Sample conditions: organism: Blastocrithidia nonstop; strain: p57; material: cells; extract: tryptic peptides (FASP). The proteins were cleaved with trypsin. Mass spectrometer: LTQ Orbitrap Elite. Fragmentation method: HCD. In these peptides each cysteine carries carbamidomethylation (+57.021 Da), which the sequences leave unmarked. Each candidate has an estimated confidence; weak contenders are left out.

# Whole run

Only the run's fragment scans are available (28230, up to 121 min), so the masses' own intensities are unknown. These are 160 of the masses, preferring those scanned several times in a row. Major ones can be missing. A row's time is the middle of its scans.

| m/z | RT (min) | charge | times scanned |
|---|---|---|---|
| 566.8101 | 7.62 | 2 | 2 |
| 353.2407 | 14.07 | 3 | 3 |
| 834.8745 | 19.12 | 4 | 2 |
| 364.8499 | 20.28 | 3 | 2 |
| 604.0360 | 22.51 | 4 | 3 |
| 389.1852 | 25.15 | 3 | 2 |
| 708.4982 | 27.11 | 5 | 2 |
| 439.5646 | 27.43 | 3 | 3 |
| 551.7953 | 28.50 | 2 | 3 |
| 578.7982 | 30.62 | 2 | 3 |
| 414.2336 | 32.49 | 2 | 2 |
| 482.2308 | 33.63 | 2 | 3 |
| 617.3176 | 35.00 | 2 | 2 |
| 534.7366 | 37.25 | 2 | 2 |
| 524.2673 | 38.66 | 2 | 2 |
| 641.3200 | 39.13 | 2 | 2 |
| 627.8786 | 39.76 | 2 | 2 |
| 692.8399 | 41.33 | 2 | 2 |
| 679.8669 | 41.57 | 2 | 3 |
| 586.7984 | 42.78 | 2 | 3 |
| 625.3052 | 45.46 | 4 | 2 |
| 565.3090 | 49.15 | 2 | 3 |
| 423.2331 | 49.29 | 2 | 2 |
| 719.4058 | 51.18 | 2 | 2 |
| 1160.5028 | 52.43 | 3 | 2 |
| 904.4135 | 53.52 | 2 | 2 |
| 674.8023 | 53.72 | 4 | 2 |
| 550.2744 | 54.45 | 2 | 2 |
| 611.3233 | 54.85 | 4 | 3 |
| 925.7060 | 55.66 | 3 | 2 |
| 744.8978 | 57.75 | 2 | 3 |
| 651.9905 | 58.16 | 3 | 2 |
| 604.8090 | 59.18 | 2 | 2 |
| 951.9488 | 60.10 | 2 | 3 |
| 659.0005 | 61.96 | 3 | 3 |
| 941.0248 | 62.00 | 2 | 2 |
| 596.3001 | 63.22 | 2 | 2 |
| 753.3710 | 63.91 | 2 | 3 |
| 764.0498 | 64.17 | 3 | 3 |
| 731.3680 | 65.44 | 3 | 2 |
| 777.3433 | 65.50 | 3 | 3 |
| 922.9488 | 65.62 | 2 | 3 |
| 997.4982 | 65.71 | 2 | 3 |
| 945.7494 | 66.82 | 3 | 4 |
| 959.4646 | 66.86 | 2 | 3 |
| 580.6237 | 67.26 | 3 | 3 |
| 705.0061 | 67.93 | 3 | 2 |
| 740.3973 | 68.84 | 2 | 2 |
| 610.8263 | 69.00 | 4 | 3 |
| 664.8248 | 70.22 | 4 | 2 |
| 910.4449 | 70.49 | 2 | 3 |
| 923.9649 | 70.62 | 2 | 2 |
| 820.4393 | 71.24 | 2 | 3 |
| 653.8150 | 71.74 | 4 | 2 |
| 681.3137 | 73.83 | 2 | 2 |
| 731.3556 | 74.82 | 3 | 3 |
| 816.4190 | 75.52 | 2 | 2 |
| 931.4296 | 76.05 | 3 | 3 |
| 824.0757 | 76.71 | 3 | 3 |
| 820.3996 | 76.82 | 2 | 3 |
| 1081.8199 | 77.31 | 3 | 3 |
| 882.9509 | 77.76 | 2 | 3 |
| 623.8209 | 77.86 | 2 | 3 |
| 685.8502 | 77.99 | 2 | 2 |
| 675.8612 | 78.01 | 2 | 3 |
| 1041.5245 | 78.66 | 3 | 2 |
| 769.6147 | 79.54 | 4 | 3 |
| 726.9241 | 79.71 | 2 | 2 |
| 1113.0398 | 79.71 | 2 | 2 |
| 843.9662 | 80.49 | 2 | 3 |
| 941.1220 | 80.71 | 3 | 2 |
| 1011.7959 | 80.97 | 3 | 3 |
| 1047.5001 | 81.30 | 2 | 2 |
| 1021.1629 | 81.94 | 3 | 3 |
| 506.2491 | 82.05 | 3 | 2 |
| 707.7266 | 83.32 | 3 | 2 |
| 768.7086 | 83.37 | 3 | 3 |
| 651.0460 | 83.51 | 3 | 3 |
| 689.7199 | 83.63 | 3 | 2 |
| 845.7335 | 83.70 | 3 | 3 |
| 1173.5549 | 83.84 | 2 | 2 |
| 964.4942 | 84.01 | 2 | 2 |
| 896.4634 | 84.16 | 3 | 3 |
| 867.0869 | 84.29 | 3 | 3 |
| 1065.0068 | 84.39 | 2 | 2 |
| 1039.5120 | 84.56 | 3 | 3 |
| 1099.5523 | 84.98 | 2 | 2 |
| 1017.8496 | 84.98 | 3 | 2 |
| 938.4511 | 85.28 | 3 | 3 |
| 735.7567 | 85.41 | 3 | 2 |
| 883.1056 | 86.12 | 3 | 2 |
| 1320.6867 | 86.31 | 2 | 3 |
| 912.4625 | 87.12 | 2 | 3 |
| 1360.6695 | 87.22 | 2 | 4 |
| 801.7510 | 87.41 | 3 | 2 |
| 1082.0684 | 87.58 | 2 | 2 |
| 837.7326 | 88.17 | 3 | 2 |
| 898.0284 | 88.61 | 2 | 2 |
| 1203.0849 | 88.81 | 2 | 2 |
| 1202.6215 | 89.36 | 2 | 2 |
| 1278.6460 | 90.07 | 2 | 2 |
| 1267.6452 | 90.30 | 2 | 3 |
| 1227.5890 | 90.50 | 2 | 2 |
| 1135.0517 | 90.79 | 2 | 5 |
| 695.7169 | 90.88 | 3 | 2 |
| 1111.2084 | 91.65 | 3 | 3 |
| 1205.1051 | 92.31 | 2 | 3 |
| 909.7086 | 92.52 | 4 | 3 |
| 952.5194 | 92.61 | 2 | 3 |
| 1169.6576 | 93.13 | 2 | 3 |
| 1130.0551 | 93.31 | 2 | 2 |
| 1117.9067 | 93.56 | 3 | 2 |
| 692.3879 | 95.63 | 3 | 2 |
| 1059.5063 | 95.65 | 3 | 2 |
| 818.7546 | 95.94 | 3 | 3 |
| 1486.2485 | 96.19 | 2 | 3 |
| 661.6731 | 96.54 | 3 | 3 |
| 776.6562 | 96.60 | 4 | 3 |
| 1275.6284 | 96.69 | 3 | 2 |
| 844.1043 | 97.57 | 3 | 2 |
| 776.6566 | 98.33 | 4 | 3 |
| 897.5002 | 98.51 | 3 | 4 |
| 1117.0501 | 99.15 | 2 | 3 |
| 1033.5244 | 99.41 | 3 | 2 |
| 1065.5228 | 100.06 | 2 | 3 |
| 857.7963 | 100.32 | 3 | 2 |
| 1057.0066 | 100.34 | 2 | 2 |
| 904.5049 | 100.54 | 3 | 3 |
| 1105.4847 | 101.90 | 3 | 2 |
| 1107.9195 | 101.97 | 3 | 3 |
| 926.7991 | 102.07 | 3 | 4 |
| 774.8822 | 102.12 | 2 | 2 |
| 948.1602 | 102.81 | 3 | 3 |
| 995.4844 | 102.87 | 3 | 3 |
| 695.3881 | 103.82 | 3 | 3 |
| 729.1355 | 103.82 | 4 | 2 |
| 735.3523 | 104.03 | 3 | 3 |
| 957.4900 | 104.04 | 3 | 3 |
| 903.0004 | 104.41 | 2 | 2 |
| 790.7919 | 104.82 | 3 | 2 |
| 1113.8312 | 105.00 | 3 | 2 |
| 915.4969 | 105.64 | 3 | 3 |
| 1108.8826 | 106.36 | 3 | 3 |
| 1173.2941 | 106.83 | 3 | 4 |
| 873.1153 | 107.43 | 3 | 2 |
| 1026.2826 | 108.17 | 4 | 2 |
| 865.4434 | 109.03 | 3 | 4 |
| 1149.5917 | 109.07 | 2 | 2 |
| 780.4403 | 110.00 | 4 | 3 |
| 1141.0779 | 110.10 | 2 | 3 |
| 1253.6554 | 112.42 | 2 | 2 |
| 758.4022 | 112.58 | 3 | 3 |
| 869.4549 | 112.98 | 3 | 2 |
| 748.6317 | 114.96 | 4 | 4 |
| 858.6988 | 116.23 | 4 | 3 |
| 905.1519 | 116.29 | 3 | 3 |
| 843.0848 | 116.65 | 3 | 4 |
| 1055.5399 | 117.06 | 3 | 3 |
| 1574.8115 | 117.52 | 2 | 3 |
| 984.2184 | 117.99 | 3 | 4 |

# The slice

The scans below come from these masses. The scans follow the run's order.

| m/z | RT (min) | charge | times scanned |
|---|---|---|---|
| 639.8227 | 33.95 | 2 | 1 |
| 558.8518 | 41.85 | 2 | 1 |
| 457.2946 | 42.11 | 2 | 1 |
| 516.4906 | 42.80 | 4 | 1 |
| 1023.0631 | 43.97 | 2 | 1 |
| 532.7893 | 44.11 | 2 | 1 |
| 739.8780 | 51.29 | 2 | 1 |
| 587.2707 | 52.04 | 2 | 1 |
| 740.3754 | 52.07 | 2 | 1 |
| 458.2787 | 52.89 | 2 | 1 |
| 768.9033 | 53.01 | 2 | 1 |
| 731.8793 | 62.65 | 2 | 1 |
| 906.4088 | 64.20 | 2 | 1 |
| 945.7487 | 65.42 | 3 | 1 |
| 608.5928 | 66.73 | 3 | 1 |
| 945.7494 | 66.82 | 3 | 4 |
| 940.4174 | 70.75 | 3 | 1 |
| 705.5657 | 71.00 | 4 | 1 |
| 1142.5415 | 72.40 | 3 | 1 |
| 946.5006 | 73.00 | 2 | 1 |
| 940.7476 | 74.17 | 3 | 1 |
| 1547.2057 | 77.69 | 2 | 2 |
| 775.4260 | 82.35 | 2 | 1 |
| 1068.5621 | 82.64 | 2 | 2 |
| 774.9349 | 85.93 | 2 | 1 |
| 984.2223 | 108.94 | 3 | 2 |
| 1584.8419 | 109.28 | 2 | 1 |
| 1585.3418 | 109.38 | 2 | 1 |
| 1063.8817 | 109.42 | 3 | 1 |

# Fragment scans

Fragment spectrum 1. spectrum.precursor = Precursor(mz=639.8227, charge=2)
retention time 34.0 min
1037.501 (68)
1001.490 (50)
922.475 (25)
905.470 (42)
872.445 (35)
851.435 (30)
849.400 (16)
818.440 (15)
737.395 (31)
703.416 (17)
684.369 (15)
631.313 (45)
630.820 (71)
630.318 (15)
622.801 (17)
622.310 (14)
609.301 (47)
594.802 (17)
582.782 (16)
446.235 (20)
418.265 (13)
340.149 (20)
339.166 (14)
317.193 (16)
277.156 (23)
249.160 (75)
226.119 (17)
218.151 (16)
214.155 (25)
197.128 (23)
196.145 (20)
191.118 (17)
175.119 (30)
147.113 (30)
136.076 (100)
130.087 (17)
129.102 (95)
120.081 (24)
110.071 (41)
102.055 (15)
Peptide: unassigned

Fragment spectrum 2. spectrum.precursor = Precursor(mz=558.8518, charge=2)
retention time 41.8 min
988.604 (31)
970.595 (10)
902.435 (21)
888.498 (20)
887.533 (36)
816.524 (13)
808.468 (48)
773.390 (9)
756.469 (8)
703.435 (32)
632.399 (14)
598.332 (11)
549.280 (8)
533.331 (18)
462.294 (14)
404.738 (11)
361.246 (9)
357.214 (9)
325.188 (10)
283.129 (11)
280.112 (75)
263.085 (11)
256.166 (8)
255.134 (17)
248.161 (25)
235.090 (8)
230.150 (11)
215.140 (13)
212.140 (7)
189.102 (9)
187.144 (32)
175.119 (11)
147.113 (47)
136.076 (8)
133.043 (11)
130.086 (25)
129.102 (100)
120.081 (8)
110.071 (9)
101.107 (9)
Peptide: KTAIAVATLTK
Conf.: 99%
Assignments: y1-H2O at 129.102 | y1 at 147.113 | y7 at 703.435 | y10 at 988.604 | y2 at 248.161 | y1-NH3 at 130.086 | y5 at 533.331 | y4 at 462.294 | y6 at 632.399 | y8 at 816.524 | b2 at 230.150 | b10 at 970.595 | a1 at 101.107 | y3 at 361.246 | int(TAIA) at 357.214 | b8 at 756.469 | int(AIA) at 256.166 | b2-H2O at 212.140

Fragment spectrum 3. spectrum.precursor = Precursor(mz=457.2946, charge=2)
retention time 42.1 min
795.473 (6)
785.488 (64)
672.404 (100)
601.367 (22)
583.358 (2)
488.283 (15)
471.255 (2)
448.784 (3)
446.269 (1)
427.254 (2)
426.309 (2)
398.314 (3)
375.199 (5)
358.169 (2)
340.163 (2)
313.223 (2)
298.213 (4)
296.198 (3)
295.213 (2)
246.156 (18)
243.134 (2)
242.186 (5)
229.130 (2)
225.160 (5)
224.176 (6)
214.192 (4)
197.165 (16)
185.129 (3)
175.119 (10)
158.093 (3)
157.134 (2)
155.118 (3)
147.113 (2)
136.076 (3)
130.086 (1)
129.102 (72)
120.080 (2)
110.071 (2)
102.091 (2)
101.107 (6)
Peptide: KLALLEAR
Conf.: 99%
Assignments: y6 at 672.404 | y7 at 785.488 | y5 at 601.367 | y2 at 246.156 | y4 at 488.283 | y1 at 175.119 | a1 at 101.107 | b2-H2O at 224.176 | b2-NH3 at 225.160 | y3 at 375.199 | b2 at 242.186 | int(LAL) at 298.213 | a2 at 214.192 | parent-NH3^2 at 448.784 | int(LA) at 185.129 | y1-NH3 at 158.093 | a4 at 398.314 | b3-NH3 at 296.198 | y2-NH3 at 229.130 | b3 at 313.223 | b4 at 426.309 | int(ALLE) at 427.254 | b3-H2O at 295.213 | y5-H2O at 583.358 | y3-NH3 at 358.169 | int(LA-CO) at 157.134 | int(LE) at 243.134 | y4-NH3 at 471.255

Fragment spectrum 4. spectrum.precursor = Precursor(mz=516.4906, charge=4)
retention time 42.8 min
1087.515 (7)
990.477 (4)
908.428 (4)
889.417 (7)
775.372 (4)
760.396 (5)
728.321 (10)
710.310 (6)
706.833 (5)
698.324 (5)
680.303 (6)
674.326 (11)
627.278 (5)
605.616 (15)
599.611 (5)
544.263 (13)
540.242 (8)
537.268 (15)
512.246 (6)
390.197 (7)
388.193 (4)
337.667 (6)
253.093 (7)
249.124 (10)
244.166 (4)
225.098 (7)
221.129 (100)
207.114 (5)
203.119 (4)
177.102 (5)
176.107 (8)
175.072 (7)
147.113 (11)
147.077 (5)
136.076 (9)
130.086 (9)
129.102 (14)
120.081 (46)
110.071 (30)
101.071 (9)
Peptide: TFSSLDHSTPTNTHFNEK
Conf.: 99%
Assignments: a2 at 221.129 | F immonium at 120.081 | H immonium at 110.071 | y16^3 at 605.616 | y4 at 537.268 | y1-H2O at 129.102 | y9^2 at 544.263 | y5 at 674.326 | y1 at 147.113 | b2 at 249.124 | y1-NH3 at 130.086 | y9 at 1087.515 | y7 at 889.417 | int(SS) at 175.072 | int(HS) at 225.098 | int(DH) at 253.093 | y3 at 390.197 | y5^2 at 337.667 | y12^2 at 706.833 | int(SS-CO) at 147.077 | y12-NH3^2 at 698.324 | y6^2 at 388.193 | y6 at 775.372

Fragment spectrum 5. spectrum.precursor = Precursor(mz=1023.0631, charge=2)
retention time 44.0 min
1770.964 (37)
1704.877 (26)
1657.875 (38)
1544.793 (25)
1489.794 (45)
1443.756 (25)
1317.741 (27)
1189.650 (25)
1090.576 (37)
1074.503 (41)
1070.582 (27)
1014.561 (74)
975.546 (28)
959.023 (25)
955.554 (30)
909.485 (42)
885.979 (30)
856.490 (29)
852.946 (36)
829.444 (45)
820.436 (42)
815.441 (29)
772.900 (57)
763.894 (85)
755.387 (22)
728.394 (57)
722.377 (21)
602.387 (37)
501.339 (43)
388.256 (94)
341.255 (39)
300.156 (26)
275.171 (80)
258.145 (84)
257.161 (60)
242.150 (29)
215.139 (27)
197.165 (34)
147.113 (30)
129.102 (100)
Peptide: KVLSQGDKVDNSTATLLQK
Conf.: 99%
Assignments: y1-H2O at 129.102 | y3 at 388.256 | b15-H2O^2 at 763.894 | y2-NH3 at 258.145 | y2 at 275.171 | parent-NH3^2 at 1014.561 | y2-H2O at 257.161 | b7 at 728.394 | b15^2 at 772.900 | b16^2 at 829.444 | y14 at 1489.794 | y4 at 501.339 | y17^2 at 909.485 | b16-H2O^2 at 820.436 | b3 at 341.255 | b16 at 1657.875 | b17 at 1770.964 | y10 at 1090.576 | y5 at 602.387 | y16^2 at 852.946 | b17^2 at 885.979 | b9 at 955.554 | y1 at 147.113 | b8 at 856.490 | int(LQ) at 242.150 | y9 at 975.546 | b10 at 1070.582 | int(TL) at 215.139 | y12 at 1317.741 | y16 at 1704.877 | y11 at 1189.650 | b14 at 1443.756 | y18^2 at 959.023 | b15 at 1544.793 | b14^2 at 722.377

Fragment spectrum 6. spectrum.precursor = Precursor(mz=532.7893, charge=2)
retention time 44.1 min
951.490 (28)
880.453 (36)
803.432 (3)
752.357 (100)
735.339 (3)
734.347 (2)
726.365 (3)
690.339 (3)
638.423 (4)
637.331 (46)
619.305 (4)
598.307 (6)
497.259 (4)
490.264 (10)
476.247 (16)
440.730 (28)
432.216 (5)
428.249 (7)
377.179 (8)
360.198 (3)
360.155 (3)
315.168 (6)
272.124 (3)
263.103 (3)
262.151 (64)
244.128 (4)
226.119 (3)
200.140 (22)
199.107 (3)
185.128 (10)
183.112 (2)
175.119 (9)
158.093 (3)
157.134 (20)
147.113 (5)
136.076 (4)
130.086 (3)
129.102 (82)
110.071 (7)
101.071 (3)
Peptide: IAKDFLDSR
Conf.: 99%
Assignments: y6 at 752.357 | y2 at 262.151 | y5 at 637.331 | y7 at 880.453 | y8 at 951.490 | y7^2 at 440.730 | int(AK) at 200.140 | a2 at 157.134 | y8^2 at 476.247 | y4 at 490.264 | b2 at 185.128 | y1 at 175.119 | y3 at 377.179 | b4 at 428.249 | int(AKD) at 315.168 | y7-NH3^2 at 432.216 | int(KD) at 244.128 | b7 at 803.432 | y1-NH3 at 158.093 | y3-NH3 at 360.155 | int(DF) at 263.103 | y6-H2O at 734.347

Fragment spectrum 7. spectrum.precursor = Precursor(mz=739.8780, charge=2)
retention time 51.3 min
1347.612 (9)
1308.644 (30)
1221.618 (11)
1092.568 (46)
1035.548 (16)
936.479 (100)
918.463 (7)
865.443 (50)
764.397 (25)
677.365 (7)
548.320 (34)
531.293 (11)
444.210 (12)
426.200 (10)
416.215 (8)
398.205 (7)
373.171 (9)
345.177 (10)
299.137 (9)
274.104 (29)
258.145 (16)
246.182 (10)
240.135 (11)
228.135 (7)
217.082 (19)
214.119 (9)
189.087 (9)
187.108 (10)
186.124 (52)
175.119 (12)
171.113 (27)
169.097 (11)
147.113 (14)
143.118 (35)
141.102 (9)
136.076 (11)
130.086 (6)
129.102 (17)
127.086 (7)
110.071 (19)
Peptide: AVSEGVATSEPLYR
Conf.: 99%
Assignments: y8 at 936.479 | y7 at 865.443 | y10 at 1092.568 | a2 at 143.118 | y4 at 548.320 | y12 at 1308.644 | int(SEG) at 274.104 | b2 at 171.113 | y6 at 764.397 | int(SE) at 217.082 | y9 at 1035.548 | b3 at 258.145 | b5 at 444.210 | y1 at 175.119 | b3-H2O at 240.135 | int(VS-H2O) at 169.097 | Y immonium at 136.076 | y4-NH3 at 531.293 | y11 at 1221.618 | b5-H2O at 426.200 | int(VS) at 187.108 | int(TS) at 189.087 | int(VSEG) at 373.171 | a5 at 416.215 | y5 at 677.365 | y8-H2O at 918.463 | int(GVA) at 228.135

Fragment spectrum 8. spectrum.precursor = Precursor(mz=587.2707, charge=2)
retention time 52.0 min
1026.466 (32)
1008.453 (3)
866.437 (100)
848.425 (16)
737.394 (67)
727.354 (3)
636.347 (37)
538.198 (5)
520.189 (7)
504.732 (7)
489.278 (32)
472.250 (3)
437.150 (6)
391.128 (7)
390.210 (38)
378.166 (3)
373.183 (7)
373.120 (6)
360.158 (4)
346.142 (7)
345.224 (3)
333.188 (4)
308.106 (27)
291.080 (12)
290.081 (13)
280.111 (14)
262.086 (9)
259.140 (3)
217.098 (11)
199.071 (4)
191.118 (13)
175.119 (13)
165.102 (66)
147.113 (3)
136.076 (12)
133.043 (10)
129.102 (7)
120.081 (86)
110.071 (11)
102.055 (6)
Peptide: FCETFVGGTR
Conf.: 99%
Assignments: y8 at 866.437 | F immonium at 120.081 | y7 at 737.394 | y4 at 390.210 | y6 at 636.347 | y5 at 489.278 | y9 at 1026.466 | b2 at 308.106 | y8-H2O at 848.425 | a2 at 280.111 | int(CE) at 290.081 | y1 at 175.119 | C(cam) immonium at 133.043 | int(CE-CO) at 262.086 | int(CET) at 391.128 | y4-NH3 at 373.183 | b4-H2O at 520.189 | y9-H2O^2 at 504.732 | int(CET-H2O) at 373.120 | E immonium at 102.055 | b3 at 437.150 | b4 at 538.198 | int(ETF-H2O) at 360.158 | y3 at 333.188 | y9-H2O at 1008.453 | y2-NH3 at 259.140 | y5-NH3 at 472.250 | int(ETF) at 378.166

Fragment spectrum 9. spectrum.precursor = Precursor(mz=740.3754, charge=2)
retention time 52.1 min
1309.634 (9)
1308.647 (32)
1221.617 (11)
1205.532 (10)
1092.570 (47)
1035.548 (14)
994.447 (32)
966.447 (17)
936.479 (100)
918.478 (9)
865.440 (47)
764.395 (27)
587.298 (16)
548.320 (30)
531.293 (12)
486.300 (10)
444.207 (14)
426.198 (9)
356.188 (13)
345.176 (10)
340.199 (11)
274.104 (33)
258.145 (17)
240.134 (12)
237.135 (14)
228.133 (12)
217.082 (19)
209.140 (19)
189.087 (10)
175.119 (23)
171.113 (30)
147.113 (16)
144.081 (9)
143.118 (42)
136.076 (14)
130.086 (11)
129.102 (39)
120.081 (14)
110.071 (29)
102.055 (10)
Peptide: AVSEGVATSEPLYR isolated at M+1
Conf.: 99%
Assignments: y8 at 936.479 | y10 at 1092.570 | y7 at 865.440 | a2 at 143.118 | int(SEG) at 274.104 | y12 at 1308.647 | b2 at 171.113 | y4 at 548.320 | y6 at 764.395 | y1 at 175.119 | int(SE) at 217.082 | b3 at 258.145 | y9 at 1035.548 | Y immonium at 136.076 | b5 at 444.207 | int(GVA) at 228.133 | b3-H2O at 240.134 | y4-NH3 at 531.293 | y11 at 1221.617 | int(TS) at 189.087 | E immonium at 102.055 | b5-H2O at 426.198

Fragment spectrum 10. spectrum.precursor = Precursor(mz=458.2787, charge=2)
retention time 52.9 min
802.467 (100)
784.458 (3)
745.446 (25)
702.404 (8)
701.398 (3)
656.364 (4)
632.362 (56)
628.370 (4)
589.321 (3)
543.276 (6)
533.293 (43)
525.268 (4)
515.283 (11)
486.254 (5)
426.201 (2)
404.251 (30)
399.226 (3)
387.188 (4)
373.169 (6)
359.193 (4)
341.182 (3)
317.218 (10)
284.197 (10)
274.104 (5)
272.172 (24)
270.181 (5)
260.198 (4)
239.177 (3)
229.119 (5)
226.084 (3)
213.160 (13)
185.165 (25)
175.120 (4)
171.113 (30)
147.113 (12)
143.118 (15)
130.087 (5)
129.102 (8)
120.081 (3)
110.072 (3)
Peptide: LGLVESGIK
Conf.: 99%
Assignments: y8 at 802.467 | y6 at 632.362 | y5 at 533.293 | b2 at 171.113 | y4 at 404.251 | y7 at 745.446 | int(LV-CO) at 185.165 | a2 at 143.118 | int(LV) at 213.160 | y1 at 147.113 | y5-H2O at 515.283 | y3 at 317.218 | b3 at 284.197 | y1-H2O at 129.102 | int(VESG) at 373.169 | int(VE) at 229.119 | y1-NH3 at 130.087 | int(GLV) at 270.181 | int(ESG) at 274.104 | y2 at 260.198 | int(ESGI) at 387.188 | a7 at 628.370 | b7 at 656.364 | y8-H2O at 784.458 | int(GLVE) at 399.226

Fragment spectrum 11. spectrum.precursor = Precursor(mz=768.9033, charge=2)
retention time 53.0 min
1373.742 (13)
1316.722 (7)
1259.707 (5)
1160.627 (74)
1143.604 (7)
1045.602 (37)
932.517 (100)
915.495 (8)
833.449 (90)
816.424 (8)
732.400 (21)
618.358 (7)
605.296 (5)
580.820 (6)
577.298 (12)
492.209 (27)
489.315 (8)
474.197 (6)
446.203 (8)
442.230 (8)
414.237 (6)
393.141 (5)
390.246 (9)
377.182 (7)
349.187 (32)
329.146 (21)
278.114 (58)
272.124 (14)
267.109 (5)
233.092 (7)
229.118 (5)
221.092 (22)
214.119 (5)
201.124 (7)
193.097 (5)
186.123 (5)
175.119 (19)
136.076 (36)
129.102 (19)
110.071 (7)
Peptide: YGGVDIVTNEVSKR
Conf.: 99%
Assignments: y8 at 932.517 | y7 at 833.449 | y10 at 1160.627 | b3 at 278.114 | y9 at 1045.602 | Y immonium at 136.076 | a4 at 349.187 | b5 at 492.209 | b2 at 221.092 | int(GGVD) at 329.146 | y6 at 732.400 | y1 at 175.119 | int(GVD) at 272.124 | y13 at 1373.742 | a6 at 577.298 | y3 at 390.246 | y4 at 489.315 | y8-NH3 at 915.495 | y7-NH3 at 816.424 | y10-NH3 at 1143.604 | y5 at 618.358 | y12 at 1316.722 | int(VT) at 201.124 | b4 at 377.182 | b5-H2O at 474.197 | y10^2 at 580.820 | b6 at 605.296 | int(GGV) at 214.119 | int(DI) at 229.118 | a2 at 193.097 | y11 at 1259.707

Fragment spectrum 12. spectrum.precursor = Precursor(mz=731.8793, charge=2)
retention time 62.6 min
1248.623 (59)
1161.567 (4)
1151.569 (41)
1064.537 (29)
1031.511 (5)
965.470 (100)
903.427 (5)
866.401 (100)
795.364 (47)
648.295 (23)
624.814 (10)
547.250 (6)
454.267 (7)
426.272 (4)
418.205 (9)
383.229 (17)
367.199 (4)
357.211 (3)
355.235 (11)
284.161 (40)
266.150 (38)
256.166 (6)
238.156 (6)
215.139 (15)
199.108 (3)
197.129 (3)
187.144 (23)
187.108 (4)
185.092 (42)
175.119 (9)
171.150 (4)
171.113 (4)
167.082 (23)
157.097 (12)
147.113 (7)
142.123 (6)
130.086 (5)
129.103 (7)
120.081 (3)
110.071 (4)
Peptide: ITPSVVAFTENER
Conf.: 99%
Assignments: y8 at 965.470 | y7 at 866.401 | y11 at 1248.623 | y6 at 795.364 | int(PS) at 185.092 | y10 at 1151.569 | int(PSV) at 284.161 | int(PSV-H2O) at 266.150 | y9 at 1064.537 | int(PS-H2O) at 167.082 | a2 at 187.144 | y5 at 648.295 | int(PSVV) at 383.229 | b2 at 215.139 | int(PS-CO) at 157.097 | y11^2 at 624.814 | y1 at 175.119 | y3 at 418.205 | int(PSVVA) at 454.267 | y4 at 547.250 | int(SV) at 187.108 | int(VA) at 171.113 | b2-H2O at 197.129 | int(TP) at 199.108 | int(SVVA) at 357.211 | F immonium at 120.081

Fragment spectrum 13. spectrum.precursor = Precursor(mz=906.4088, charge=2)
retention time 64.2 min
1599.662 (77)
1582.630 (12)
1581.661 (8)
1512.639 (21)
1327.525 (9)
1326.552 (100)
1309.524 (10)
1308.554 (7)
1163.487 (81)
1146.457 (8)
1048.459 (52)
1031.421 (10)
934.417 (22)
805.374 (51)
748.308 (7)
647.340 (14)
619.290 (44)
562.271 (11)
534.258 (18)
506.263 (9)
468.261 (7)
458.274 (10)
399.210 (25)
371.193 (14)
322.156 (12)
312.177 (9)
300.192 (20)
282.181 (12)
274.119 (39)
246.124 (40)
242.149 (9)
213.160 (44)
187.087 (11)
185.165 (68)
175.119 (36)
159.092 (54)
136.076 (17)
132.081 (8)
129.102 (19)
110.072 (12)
Peptide: IVSWYDNEWGYSHR
Conf.: 99%
Assignments: y10 at 1326.552 | y9 at 1163.487 | y12 at 1599.662 | a2 at 185.165 | W immonium at 159.092 | y8 at 1048.459 | y6 at 805.374 | y5 at 619.290 | b2 at 213.160 | int(SW-CO) at 246.124 | int(SW) at 274.119 | y1 at 175.119 | y3 at 399.210 | y7 at 934.417 | y11 at 1512.639 | b3 at 300.192 | Y immonium at 136.076 | y12-NH3 at 1582.630 | b3-H2O at 282.181 | H immonium at 110.072 | y4 at 562.271 | y10-NH3 at 1309.524 | y2 at 312.177 | y9-NH3 at 1146.457 | y12-H2O at 1581.661 | b4-H2O at 468.261 | y11-NH3^2 at 748.308

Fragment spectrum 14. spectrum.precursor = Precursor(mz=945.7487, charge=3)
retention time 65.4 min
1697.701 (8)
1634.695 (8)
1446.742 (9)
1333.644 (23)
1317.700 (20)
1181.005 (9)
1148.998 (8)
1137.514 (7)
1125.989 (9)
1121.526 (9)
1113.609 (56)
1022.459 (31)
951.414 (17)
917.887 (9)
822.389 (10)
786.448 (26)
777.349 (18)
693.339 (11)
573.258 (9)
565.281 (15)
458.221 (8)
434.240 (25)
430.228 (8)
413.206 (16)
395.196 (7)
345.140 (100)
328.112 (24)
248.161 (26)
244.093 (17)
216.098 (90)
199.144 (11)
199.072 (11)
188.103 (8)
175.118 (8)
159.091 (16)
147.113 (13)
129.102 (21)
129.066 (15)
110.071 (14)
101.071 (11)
Peptide: TNEIQNVAMHDGEM(+15.99)QVAEEQMWTK
Conf.: 98%
Assignments: b3 at 345.140 | b2 at 216.098 | y8 at 1022.459 | y2 at 248.161 | y3 at 434.240 | b3-NH3 at 328.112 | y1-H2O at 129.102 | y7 at 951.414 | int(NE) at 244.093 | W immonium at 159.091 | y4 at 565.281 | H immonium at 110.071 | y1 at 147.113 | Q immonium at 101.071 | b2-NH3 at 199.072 | y5 at 693.339 | y6 at 822.389 | y20-NH3^2 at 1181.005 | y15^2 at 917.887 | y9 at 1121.526 | b4 at 458.221 | y14 at 1697.701 | a4 at 430.228 | a2 at 188.103

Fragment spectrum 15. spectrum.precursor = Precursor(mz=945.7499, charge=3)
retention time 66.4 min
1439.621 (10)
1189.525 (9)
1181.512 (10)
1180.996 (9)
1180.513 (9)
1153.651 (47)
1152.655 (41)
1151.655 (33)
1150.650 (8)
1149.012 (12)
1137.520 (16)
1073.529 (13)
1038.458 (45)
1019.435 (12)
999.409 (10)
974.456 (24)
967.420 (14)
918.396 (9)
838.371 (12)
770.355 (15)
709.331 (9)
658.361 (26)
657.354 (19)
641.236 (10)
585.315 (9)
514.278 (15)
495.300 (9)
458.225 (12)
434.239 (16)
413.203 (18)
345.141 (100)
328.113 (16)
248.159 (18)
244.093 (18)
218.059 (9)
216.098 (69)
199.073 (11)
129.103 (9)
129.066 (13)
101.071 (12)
Same precursor as scan 14. A modification may sit on another residue here, which would move the fragments between the two sites. The peaks in common include scan 14's b2, b3, b4, y2 and y3.
Peptide: TNEIQNVAMHDGEMQVAEEQM(+15.99)WTK
Conf.: 90%
Assignments: b3 at 345.141 | b2 at 216.098 | y8 at 1038.458 | y8-CH4SO at 974.456 | int(NE) at 244.093 | y2 at 248.159 | b3-NH3 at 328.113 | y3 at 434.239 | y9 at 1137.520 | y7 at 967.420 | y9-CH4SO at 1073.529 | b4 at 458.225 | Q immonium at 101.071 | y6 at 838.371 | b2-NH3 at 199.073 | b13 at 1439.621 | y5 at 709.331 | y1-H2O at 129.103 | y20-NH3^2 at 1180.996 | y20^2 at 1189.525 | y20-H2O^2 at 1180.513

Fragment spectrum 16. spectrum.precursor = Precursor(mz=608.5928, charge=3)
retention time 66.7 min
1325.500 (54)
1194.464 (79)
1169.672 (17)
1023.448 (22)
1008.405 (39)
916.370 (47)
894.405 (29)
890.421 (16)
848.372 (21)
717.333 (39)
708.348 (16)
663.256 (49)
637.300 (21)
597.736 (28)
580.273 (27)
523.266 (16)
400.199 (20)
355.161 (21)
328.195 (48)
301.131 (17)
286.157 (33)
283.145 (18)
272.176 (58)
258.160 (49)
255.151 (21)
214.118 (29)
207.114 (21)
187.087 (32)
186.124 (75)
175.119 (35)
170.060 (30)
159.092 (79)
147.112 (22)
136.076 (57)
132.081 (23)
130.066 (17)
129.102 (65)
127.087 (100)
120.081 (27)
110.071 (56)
Peptide: VWNVMGECMHEFER
Conf.: 99%
Assignments: W immonium at 159.092 | y9 at 1194.464 | int(NV-CO) at 186.124 | H immonium at 110.071 | y10 at 1325.500 | y10^2 at 663.256 | a2 at 258.160 | y7 at 1008.405 | y5 at 717.333 | y1 at 175.119 | b2 at 286.157 | int(NV) at 214.118 | y9^2 at 597.736 | y4 at 580.273 | F immonium at 120.081 | y6 at 848.372 | b3 at 400.199 | int(WN) at 301.131

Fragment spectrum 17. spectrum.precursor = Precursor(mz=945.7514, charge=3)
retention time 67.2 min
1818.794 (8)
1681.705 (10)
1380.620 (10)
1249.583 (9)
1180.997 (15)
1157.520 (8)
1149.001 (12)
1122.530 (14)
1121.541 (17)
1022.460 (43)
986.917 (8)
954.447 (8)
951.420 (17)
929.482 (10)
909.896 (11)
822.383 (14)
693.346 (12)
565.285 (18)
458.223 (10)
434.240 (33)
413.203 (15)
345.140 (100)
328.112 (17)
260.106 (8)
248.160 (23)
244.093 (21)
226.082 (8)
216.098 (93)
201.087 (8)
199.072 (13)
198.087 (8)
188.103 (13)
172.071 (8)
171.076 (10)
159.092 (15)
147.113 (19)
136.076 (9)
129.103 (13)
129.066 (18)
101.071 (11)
The same precursor as scan 15. A modification may sit on another residue here, which would move the fragments between the two sites. The peaks in common include that scan's b2, b3, b4, y2 and y3.
Peptide: TNEIQNVAM(+15.99)HDGEMQVAEEQMWTK
Conf.: 99%
Assignments: b3 at 345.140 | b2 at 216.098 | y8 at 1022.460 | y3 at 434.240 | y2 at 248.160 | int(NE) at 244.093 | y1 at 147.113 | y4 at 565.285 | y7 at 951.420 | b3-NH3 at 328.112 | y9 at 1121.541 | y20-NH3^2 at 1180.997 | W immonium at 159.092 | y6 at 822.383 | b2-NH3 at 199.072 | a2 at 188.103 | y1-H2O at 129.103 | y5 at 693.346 | Q immonium at 101.071 | y15^2 at 909.896 | y11 at 1380.620 | y14 at 1681.705 | b4 at 458.223 | y10 at 1249.583 | int(MQ) at 260.106 | b2-H2O at 198.087 | int(NE-H2O) at 226.082 | int(AE) at 201.087 | y15 at 1818.794

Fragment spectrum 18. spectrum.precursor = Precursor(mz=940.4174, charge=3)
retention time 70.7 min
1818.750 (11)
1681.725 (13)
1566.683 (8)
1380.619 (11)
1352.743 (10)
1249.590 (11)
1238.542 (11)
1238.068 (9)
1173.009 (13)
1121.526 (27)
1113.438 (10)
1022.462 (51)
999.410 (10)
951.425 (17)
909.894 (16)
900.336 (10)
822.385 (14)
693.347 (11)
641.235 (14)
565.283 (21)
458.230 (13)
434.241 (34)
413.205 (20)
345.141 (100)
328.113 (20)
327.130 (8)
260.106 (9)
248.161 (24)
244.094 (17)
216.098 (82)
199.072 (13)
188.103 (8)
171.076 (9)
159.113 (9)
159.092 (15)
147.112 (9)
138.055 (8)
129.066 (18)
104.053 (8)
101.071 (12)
Relative to scan 14, this peptide measures about 15.99 Da lighter. Recurring here: that scan's y2, y3, y4, y5, y6, y7, y8 and y9. Shifted by that mass, divided by the ion's charge: scan 14's y14 to 1681.725, y15^2 to 909.894.
Peptide: TNEIQNVAMHDGEMQVAEEQMWTK
Conf.: 99%
Assignments: b3 at 345.141 | b2 at 216.098 | y8 at 1022.462 | y3 at 434.241 | y9 at 1121.526 | y2 at 248.161 | y4 at 565.283 | b3-NH3 at 328.113 | y7 at 951.425 | int(NE) at 244.094 | y15^2 at 909.894 | W immonium at 159.092 | y6 at 822.385 | b4 at 458.230 | y14 at 1681.725 | y20-NH3^2 at 1173.009 | b2-NH3 at 199.072 | Q immonium at 101.071 | y5 at 693.347 | y10 at 1249.590 | y11 at 1380.619 | y1 at 147.112 | y21^2 at 1238.068 | int(MQ) at 260.106 | y13 at 1566.683 | M immonium at 104.053 | b3-H2O at 327.130 | a2 at 188.103

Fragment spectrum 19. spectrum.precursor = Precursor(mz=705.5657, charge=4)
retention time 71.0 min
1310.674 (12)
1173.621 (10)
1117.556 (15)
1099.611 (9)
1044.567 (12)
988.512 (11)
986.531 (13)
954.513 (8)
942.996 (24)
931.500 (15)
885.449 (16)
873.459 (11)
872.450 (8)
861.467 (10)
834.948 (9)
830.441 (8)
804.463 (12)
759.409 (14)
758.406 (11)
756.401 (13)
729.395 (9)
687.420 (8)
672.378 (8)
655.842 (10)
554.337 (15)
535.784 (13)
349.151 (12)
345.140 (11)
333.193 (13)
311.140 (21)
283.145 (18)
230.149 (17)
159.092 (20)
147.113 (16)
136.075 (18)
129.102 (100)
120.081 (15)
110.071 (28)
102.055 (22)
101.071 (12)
Peptide: TNEIQNVAMHDGEMQVAEEQMWTK
Conf.: 55%
Assignments: y1-H2O at 129.102 | H immonium at 110.071 | E immonium at 102.055 | W immonium at 159.092 | y4^2 at 283.145 | y2-H2O at 230.149 | y1 at 147.113 | Q immonium at 101.071 | b3 at 345.140

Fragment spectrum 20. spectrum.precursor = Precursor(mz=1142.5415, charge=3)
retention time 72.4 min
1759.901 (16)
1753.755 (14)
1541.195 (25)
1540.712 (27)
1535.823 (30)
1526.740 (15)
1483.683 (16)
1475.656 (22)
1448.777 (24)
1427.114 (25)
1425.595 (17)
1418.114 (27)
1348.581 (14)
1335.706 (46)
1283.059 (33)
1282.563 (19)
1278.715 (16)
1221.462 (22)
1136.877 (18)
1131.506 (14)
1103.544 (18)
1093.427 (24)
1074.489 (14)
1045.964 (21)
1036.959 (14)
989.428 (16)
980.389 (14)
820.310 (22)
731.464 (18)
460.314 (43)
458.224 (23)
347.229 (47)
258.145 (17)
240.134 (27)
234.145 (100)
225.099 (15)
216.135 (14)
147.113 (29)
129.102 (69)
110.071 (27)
Peptide: KEAESCDCLQGFQLSHSLGGGTGSGMGTLLISK
Conf.: 99%
Assignments: y2 at 234.145 | y1-H2O at 129.102 | y3 at 347.229 | y15 at 1335.706 | y4 at 460.314 | b25^2 isotope at 1283.059 | y17 at 1535.823 | y1 at 147.113 | b2-H2O at 240.134 | H immonium at 110.071 | b28-H2O^2 at 1418.114 | y30-NH3^2 at 1540.712 | b28^2 at 1427.114 | b9 at 1093.427 | y16 at 1448.777 | b4 at 458.224 | b7 at 820.310 | b18^2 at 1045.964 | b25^2 at 1282.563 | parent-NH3^3 at 1136.877 | y7 at 731.464 | b12 at 1425.595 | b2 at 258.145 | b17^2 at 989.428 | y19 at 1759.901 | int(SH) at 225.099 | b18-H2O^2 at 1036.959 | b21^2 at 1131.506 | b15 at 1753.755 | y2-H2O at 216.135 | b19^2 at 1074.489

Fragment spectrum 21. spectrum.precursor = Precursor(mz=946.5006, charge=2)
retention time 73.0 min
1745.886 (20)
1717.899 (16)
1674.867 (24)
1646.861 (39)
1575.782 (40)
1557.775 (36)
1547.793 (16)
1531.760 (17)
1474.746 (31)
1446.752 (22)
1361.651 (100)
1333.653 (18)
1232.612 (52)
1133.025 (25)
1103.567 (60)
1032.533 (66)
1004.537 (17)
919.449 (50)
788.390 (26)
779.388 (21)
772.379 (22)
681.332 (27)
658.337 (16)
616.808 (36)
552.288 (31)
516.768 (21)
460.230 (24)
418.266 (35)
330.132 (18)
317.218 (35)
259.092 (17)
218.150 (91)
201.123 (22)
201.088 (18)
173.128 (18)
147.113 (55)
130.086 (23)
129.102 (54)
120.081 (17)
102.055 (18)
Peptide: MREQLNFLAEELTVAK
Conf.: 99%
Assignments: b11 at 1361.651 | y2 at 218.150 | b8 at 1032.533 | b9 at 1103.567 | y1 at 147.113 | y1-H2O at 129.102 | b10 at 1232.612 | b7 at 919.449 | b13 at 1575.782 | a14 at 1646.861 | b13-H2O at 1557.775 | b10^2 at 616.808 | y3 at 317.218 | y4 at 418.266 | b12 at 1474.746 | b9^2 at 552.288 | b11^2 at 681.332 | b13^2 at 788.390 | b14 at 1674.867 | y1-NH3 at 130.086 | b6 at 772.379 | a12 at 1446.752 | y2-NH3 at 201.123 | b13-H2O^2 at 779.388 | b8^2 at 516.768 | b15 at 1745.886 | int(AEE) at 330.132 | E immonium at 102.055 | int(AE) at 201.088 | a11 at 1333.653 | int(EE) at 259.092 | F immonium at 120.081 | a8 at 1004.537 | b5 at 658.337 | a13 at 1547.793 | a15 at 1717.899

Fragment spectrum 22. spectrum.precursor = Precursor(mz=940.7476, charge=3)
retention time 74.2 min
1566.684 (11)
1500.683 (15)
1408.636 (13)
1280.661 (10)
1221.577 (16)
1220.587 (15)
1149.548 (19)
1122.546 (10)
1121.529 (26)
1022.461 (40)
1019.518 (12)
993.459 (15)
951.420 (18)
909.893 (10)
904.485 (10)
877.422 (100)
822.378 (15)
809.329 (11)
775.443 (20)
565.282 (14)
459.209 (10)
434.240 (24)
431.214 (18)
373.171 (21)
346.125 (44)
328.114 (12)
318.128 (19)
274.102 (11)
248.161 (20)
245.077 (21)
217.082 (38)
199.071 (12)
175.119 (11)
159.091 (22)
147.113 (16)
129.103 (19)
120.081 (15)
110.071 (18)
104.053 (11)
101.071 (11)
Relative to scan 18, this peptide measures about 0.99 Da heavier. Shared peaks include scan 18's y3, y4, y6, y7, y8, y9, y13 and y15^2. Shifted by that mass: scan 18's b2 to 217.082, b3 to 346.125.
Peptide: TN(+0.98)EIQNVAMHDGEMQVAEEQMWTK
Conf.: 98%
Assignments: b3 at 346.125 | y8 at 1022.461 | b2 at 217.082 | y9 at 1121.529 | y3 at 434.240 | W immonium at 159.091 | int(N(+0.98)E) at 245.077 | y2 at 248.161 | y1-H2O at 129.103 | a3 at 318.128 | a4 at 431.214 | y7 at 951.420 | H immonium at 110.071 | y1 at 147.113 | y6 at 822.378 | y4 at 565.282 | b2-H2O at 199.071 | b3-H2O at 328.114 | Q immonium at 101.071 | M immonium at 104.053 | y13 at 1566.684 | b4 at 459.209 | y15^2 at 909.893

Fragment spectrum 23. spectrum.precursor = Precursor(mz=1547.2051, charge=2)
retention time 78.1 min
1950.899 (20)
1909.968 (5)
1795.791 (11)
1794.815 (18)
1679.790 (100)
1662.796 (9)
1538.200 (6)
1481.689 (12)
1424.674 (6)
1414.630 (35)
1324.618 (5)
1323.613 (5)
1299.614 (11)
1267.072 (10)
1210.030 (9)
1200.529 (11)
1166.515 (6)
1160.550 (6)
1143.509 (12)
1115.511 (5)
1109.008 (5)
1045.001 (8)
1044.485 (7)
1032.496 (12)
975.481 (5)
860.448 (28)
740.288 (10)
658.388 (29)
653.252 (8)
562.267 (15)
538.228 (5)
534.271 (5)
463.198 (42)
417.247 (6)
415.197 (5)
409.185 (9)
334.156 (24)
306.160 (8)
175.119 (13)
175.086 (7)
Peptide: FWEVISDEHGVDPTGTYQGDSDLQLER
Conf.: 99%
Assignments: y15 at 1679.790 | b3 at 463.198 | b12 at 1414.630 | y5 at 658.388 | y7 at 860.448 | b2 at 334.156 | y18 at 1950.899 | y16 at 1794.815 | b4 at 562.267 | y1 at 175.119 | b9 at 1143.509 | y13 at 1481.689 | y9 at 1032.496 | b10 at 1200.529 | b11 at 1299.614 | int(HGVD) at 409.185 | y22^2 at 1210.030 | a2 at 306.160 | y19^2 at 1044.485 | y10 at 1160.550 | y21^2 at 1166.515 | y12 at 1424.674 | parent-H2O^2 at 1538.200 | y3 at 417.247 | a9 at 1115.511 | int(WEV) at 415.197 | a4 at 534.271 | y11 isotope at 1324.618 | y8 at 975.481 | y20^2 at 1109.008 | y11 at 1323.613

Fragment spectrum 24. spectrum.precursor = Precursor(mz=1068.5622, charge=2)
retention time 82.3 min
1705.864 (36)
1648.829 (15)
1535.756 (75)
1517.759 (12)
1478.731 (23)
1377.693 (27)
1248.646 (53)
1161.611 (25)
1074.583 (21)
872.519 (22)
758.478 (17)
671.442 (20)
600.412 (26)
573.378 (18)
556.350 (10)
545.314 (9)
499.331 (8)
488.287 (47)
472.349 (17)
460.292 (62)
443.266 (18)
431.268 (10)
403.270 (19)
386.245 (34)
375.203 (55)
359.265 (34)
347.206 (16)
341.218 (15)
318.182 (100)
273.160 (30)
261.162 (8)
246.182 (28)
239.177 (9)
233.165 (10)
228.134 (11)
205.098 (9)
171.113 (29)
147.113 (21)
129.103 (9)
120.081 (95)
Peptide: IGFLGLGTESSSDNSAGAIIVK
Conf.: 99%
Assignments: b3 at 318.182 | F immonium at 120.081 | y16 at 1535.756 | a5 at 460.292 | int(GFLG) at 375.203 | y13 at 1248.646 | b5 at 488.287 | y18 at 1705.864 | y3 at 359.265 | b2 at 171.113 | y2 at 246.182 | y14 at 1377.693 | y6 at 600.412 | y12 at 1161.611 | y15 at 1478.731 | y9 at 872.519 | y11 at 1074.583 | y1 at 147.113 | y7 at 671.442 | a4 at 403.270 | y8 at 758.478 | y4 at 472.349 | y17 at 1648.829 | int(LGLG) at 341.218 | y16-H2O at 1517.759 | int(GLG) at 228.134 | int(FL-CO) at 233.165 | b4 at 431.268 | int(GF) at 205.098 | y1-H2O at 129.103 | int(FL) at 261.162

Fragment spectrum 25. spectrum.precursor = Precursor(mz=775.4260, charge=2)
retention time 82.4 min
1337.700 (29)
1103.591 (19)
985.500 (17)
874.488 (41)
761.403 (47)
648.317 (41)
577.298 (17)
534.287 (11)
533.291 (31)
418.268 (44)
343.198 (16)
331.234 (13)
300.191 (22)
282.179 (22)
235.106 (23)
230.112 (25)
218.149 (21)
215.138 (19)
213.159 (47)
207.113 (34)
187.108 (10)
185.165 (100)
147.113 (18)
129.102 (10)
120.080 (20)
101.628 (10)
Peptide: VLSFTQLIDN(+0.98)SIAK
Conf.: 98%
Assignments: a2 at 185.165 | y7 at 761.403 | b2 at 213.159 | y4 at 418.268 | y6 at 648.317 | y8 at 874.488 | int(SF-CO) at 207.113 | y5 at 533.291 | y12 at 1337.700 | int(TQ) at 230.112 | int(SF) at 235.106 | b3 at 300.191 | b3-H2O at 282.179 | y2 at 218.149 | F immonium at 120.080 | y10 at 1103.591 | y1 at 147.113 | int(TQL) at 343.198 | y3 at 331.234 | y1-H2O at 129.102

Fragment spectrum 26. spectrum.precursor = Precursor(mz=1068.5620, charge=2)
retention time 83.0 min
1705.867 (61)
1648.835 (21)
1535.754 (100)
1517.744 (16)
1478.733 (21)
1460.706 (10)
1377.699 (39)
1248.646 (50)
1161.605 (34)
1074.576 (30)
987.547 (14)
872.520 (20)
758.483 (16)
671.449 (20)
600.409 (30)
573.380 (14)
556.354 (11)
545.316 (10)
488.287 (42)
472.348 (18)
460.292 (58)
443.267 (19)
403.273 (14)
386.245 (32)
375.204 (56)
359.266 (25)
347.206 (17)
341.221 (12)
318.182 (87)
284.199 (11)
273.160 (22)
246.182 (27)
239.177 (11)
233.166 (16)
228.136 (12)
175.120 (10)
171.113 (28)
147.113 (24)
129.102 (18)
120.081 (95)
The same precursor as scan 24. Shared peaks include scan 24's y11, y12, y13, y14, y15, y16, y17 and y18.
Peptide: IGFLGLGTESSSDNSAGAIIVK
Conf.: 99%
Assignments: y16 at 1535.754 | F immonium at 120.081 | b3 at 318.182 | y18 at 1705.867 | a5 at 460.292 | int(GFLG) at 375.204 | y13 at 1248.646 | b5 at 488.287 | y14 at 1377.699 | y12 at 1161.605 | y6 at 600.409 | y11 at 1074.576 | b2 at 171.113 | y2 at 246.182 | y3 at 359.266 | y1 at 147.113 | y17 at 1648.835 | y15 at 1478.733 | y7 at 671.449 | y9 at 872.520 | y4 at 472.348 | y1-H2O at 129.102 | y8 at 758.483 | y16-H2O at 1517.744 | y10 at 987.547 | int(LGLG) at 341.221 | int(GLG) at 228.136 | int(LGL) at 284.199

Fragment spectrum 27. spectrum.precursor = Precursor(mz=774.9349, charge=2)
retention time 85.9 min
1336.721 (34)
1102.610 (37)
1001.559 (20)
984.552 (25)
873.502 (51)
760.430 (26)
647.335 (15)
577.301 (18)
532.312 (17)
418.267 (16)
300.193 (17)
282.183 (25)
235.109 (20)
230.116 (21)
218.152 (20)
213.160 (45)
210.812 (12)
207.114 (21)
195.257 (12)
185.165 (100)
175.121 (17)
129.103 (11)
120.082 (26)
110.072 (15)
Compared with scan 25, this peptide measures about 0.98 Da lighter. Shared peaks include scan 25's b2, b3, y2 and y4. Shifted by that mass: that scan's y5 to 532.312, y6 to 647.335, y7 to 760.430, y8 to 873.502, y10 to 1102.610.
Peptide: VLSFTQLIDNSIAK
Conf.: 99%
Assignments: a2 at 185.165 | y8 at 873.502 | b2 at 213.160 | y10 at 1102.610 | y12 at 1336.721 | y7 at 760.430 | F immonium at 120.082 | b3-H2O at 282.183 | y9-NH3 at 984.552 | int(SF-CO) at 207.114 | int(TQ) at 230.116 | y9 at 1001.559 | y2 at 218.152 | int(SF) at 235.109 | b3 at 300.193 | y5 at 532.312 | y4 at 418.267 | y6 at 647.335 | y1-H2O at 129.103

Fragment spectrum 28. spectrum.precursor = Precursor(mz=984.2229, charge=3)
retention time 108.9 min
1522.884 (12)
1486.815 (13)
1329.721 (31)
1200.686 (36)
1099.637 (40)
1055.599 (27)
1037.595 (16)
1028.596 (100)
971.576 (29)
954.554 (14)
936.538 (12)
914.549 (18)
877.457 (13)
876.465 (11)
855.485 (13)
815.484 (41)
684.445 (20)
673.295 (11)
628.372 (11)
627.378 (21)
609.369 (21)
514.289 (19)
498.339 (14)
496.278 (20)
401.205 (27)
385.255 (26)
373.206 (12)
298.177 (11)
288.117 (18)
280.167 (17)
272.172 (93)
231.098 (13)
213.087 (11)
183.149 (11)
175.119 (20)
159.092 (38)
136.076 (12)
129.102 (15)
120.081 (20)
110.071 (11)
Peptide: TEGLLLLDVTPLSLGVETAGGVMSVLIPR
Conf.: 99%
Assignments: y10 at 1028.596 | y2 at 272.172 | y7 at 815.484 | y11 at 1099.637 | y12 at 1200.686 | y13 at 1329.721 | y9 at 971.576 | b10 at 1055.599 | b4 at 401.205 | y3 at 385.255 | b6-H2O at 609.369 | b6 at 627.378 | b5-H2O at 496.278 | y6 at 684.445 | y1 at 175.119 | b5 at 514.289 | y8 at 914.549 | b3 at 288.117 | int(VTP-H2O) at 280.167 | b10-H2O at 1037.595 | y4 at 498.339 | b9 at 954.554 | b2 at 231.098 | b8 at 855.485 | b9-H2O at 936.538 | b15 at 1522.884 | int(VTP) at 298.177 | b2-H2O at 213.087

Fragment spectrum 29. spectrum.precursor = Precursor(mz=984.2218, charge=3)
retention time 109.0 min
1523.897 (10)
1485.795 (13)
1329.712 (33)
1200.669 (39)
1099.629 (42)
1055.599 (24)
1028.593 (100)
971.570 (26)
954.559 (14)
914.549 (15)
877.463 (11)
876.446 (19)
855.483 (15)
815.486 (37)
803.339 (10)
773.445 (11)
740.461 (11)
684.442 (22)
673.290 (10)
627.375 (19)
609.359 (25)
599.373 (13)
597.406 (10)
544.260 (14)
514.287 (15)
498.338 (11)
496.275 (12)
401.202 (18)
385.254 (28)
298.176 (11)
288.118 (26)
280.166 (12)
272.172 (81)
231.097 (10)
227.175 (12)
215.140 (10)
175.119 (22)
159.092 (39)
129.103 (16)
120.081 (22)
The same precursor as scan 28 and at about the same time. The peaks in common include that scan's y6, y7, y8, y9, y10, y11, y12 and y13.
Peptide: TEGLLLLDVTPLSLGVETAGGVMSVLIPR
Conf.: 99%
Assignments: y10 at 1028.593 | y2 at 272.172 | y11 at 1099.629 | y12 at 1200.669 | y7 at 815.486 | y13 at 1329.712 | y3 at 385.254 | b3 at 288.118 | y9 at 971.570 | b6-H2O at 609.359 | b10 at 1055.599 | y6 at 684.442 | y1 at 175.119 | b6 at 627.375 | b4 at 401.202 | y8 at 914.549 | b8 at 855.483 | b5 at 514.287 | b9 at 954.559 | a6 at 599.373 | y15 at 1485.795 | int(VTP-H2O) at 280.166 | int(LL) at 227.175 | b5-H2O at 496.275 | y4 at 498.338 | int(VTP) at 298.176 | b7 at 740.461 | y5 at 597.406 | b2 at 231.097

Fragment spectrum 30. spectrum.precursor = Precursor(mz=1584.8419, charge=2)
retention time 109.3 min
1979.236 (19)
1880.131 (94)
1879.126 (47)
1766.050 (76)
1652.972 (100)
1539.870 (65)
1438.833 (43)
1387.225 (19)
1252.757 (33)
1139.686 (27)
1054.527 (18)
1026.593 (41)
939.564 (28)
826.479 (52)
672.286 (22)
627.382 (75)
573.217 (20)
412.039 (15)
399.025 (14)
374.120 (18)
Peptide: AQDEEVGDGTTSVIILTGEILSLAQPLLER isolated at M+1
Conf.: 90%
Assignments: y15 at 1652.972 | y17 isotope at 1880.131 | y16 at 1766.050 | y5 at 627.382 | y14 at 1539.870 | y7 at 826.479 | y17 at 1879.126 | y13 at 1438.833 | y9 at 1026.593 | y11 at 1252.757 | y8 at 939.564 | y10 at 1139.686 | b6 at 672.286 | b5 at 573.217 | int(DEE) at 374.120

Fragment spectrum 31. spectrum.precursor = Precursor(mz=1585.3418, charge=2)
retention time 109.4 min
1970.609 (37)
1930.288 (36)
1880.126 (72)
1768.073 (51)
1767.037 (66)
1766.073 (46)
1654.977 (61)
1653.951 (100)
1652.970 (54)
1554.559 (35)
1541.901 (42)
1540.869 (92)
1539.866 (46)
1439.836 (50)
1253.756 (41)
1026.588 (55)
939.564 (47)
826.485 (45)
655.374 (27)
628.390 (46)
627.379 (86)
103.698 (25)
Peptide: AQDEEVGDGTTSVIILTGEILSLAQPLLER isolated at M+2
Conf.: 60%
Assignments: y14 isotope at 1540.869 | y5 at 627.379 | y9 at 1026.588 | y15 at 1652.970 | y8 at 939.564 | y14 at 1539.866 | y16 at 1766.073 | y7 at 826.485

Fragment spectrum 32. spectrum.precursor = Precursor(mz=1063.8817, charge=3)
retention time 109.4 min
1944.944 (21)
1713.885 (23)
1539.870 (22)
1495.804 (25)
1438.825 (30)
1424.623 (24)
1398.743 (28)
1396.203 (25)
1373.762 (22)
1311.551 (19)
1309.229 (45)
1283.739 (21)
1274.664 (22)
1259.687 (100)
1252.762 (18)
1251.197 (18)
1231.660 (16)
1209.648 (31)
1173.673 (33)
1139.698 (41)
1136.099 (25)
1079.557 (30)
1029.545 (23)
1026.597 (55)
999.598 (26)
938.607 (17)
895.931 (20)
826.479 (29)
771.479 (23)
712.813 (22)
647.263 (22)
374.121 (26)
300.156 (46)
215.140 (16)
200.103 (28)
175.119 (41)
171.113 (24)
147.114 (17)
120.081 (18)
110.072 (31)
Peptide: AQDEEVGDGTTSVIILTGEILSLAQPLLER with a sodium ion in place of a proton (+21.982 Da) (unlocalised)
Conf.: 40%
Assignments: y24^2 at 1259.687 | y9 at 1026.597 | int(GEI) at 300.156 | y25^2 at 1309.229 | y10 at 1139.698 | y1 at 175.119 | y13 at 1438.825 | y7 at 826.479 | b2 at 200.103 | int(DEE) at 374.121 | y28^2 at 1495.804 | b14 at 1424.623 | y26^2 at 1373.762 | y14 at 1539.870 | b13 at 1311.551 | y11 at 1252.762 | y24-NH3^2 at 1251.197 | int(LT) at 215.140

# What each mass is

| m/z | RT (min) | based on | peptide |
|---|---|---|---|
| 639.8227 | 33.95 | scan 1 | unlabelled |
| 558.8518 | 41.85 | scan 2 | KTAIAVATLTK |
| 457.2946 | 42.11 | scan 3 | KLALLEAR |
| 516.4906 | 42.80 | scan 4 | TFSSLDHSTPTNTHFNEK |
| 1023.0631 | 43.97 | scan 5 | KVLSQGDKVDNSTATLLQK |
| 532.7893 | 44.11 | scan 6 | IAKDFLDSR |
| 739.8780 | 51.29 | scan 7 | AVSEGVATSEPLYR |
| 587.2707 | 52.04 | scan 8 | FCETFVGGTR |
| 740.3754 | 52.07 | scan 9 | AVSEGVATSEPLYR isolated at M+1 |
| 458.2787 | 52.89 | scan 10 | LGLVESGIK |
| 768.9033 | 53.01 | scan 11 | YGGVDIVTNEVSKR |
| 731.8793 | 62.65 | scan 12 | ITPSVVAFTENER |
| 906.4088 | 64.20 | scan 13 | IVSWYDNEWGYSHR |
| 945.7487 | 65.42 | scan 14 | TNEIQNVAMHDGEM(+15.99)QVAEEQMWTK |
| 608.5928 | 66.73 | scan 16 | VWNVMGECMHEFER |
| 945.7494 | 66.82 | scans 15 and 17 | TNEIQNVAM(+15.99)HDGEMQVAEEQMWTK |
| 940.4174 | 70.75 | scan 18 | TNEIQNVAMHDGEMQVAEEQMWTK |
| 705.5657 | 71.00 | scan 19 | TNEIQNVAMHDGEMQVAEEQMWTK (uncertain) |
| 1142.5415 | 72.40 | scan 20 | KEAESCDCLQGFQLSHSLGGGTGSGMGTLLISK |
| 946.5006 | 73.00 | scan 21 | MREQLNFLAEELTVAK |
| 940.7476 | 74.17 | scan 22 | TN(+0.98)EIQNVAMHDGEMQVAEEQMWTK |
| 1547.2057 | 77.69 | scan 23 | FWEVISDEHGVDPTGTYQGDSDLQLER |
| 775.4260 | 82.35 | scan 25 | VLSFTQLIDN(+0.98)SIAK |
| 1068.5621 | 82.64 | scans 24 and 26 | IGFLGLGTESSSDNSAGAIIVK |
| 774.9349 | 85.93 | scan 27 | VLSFTQLIDNSIAK |
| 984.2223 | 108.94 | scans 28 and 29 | TEGLLLLDVTPLSLGVETAGGVMSVLIPR |
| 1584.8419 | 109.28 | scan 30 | AQDEEVGDGTTSVIILTGEILSLAQPLLER isolated at M+1 |
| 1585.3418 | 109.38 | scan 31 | AQDEEVGDGTTSVIILTGEILSLAQPLLER isolated at M+2 (uncertain) |
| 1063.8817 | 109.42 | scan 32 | AQDEEVGDGTTSVIILTGEILSLAQPLLER and a sodium ion in place of a proton (+21.982 Da), position not fixed by the fragments (only a guess) |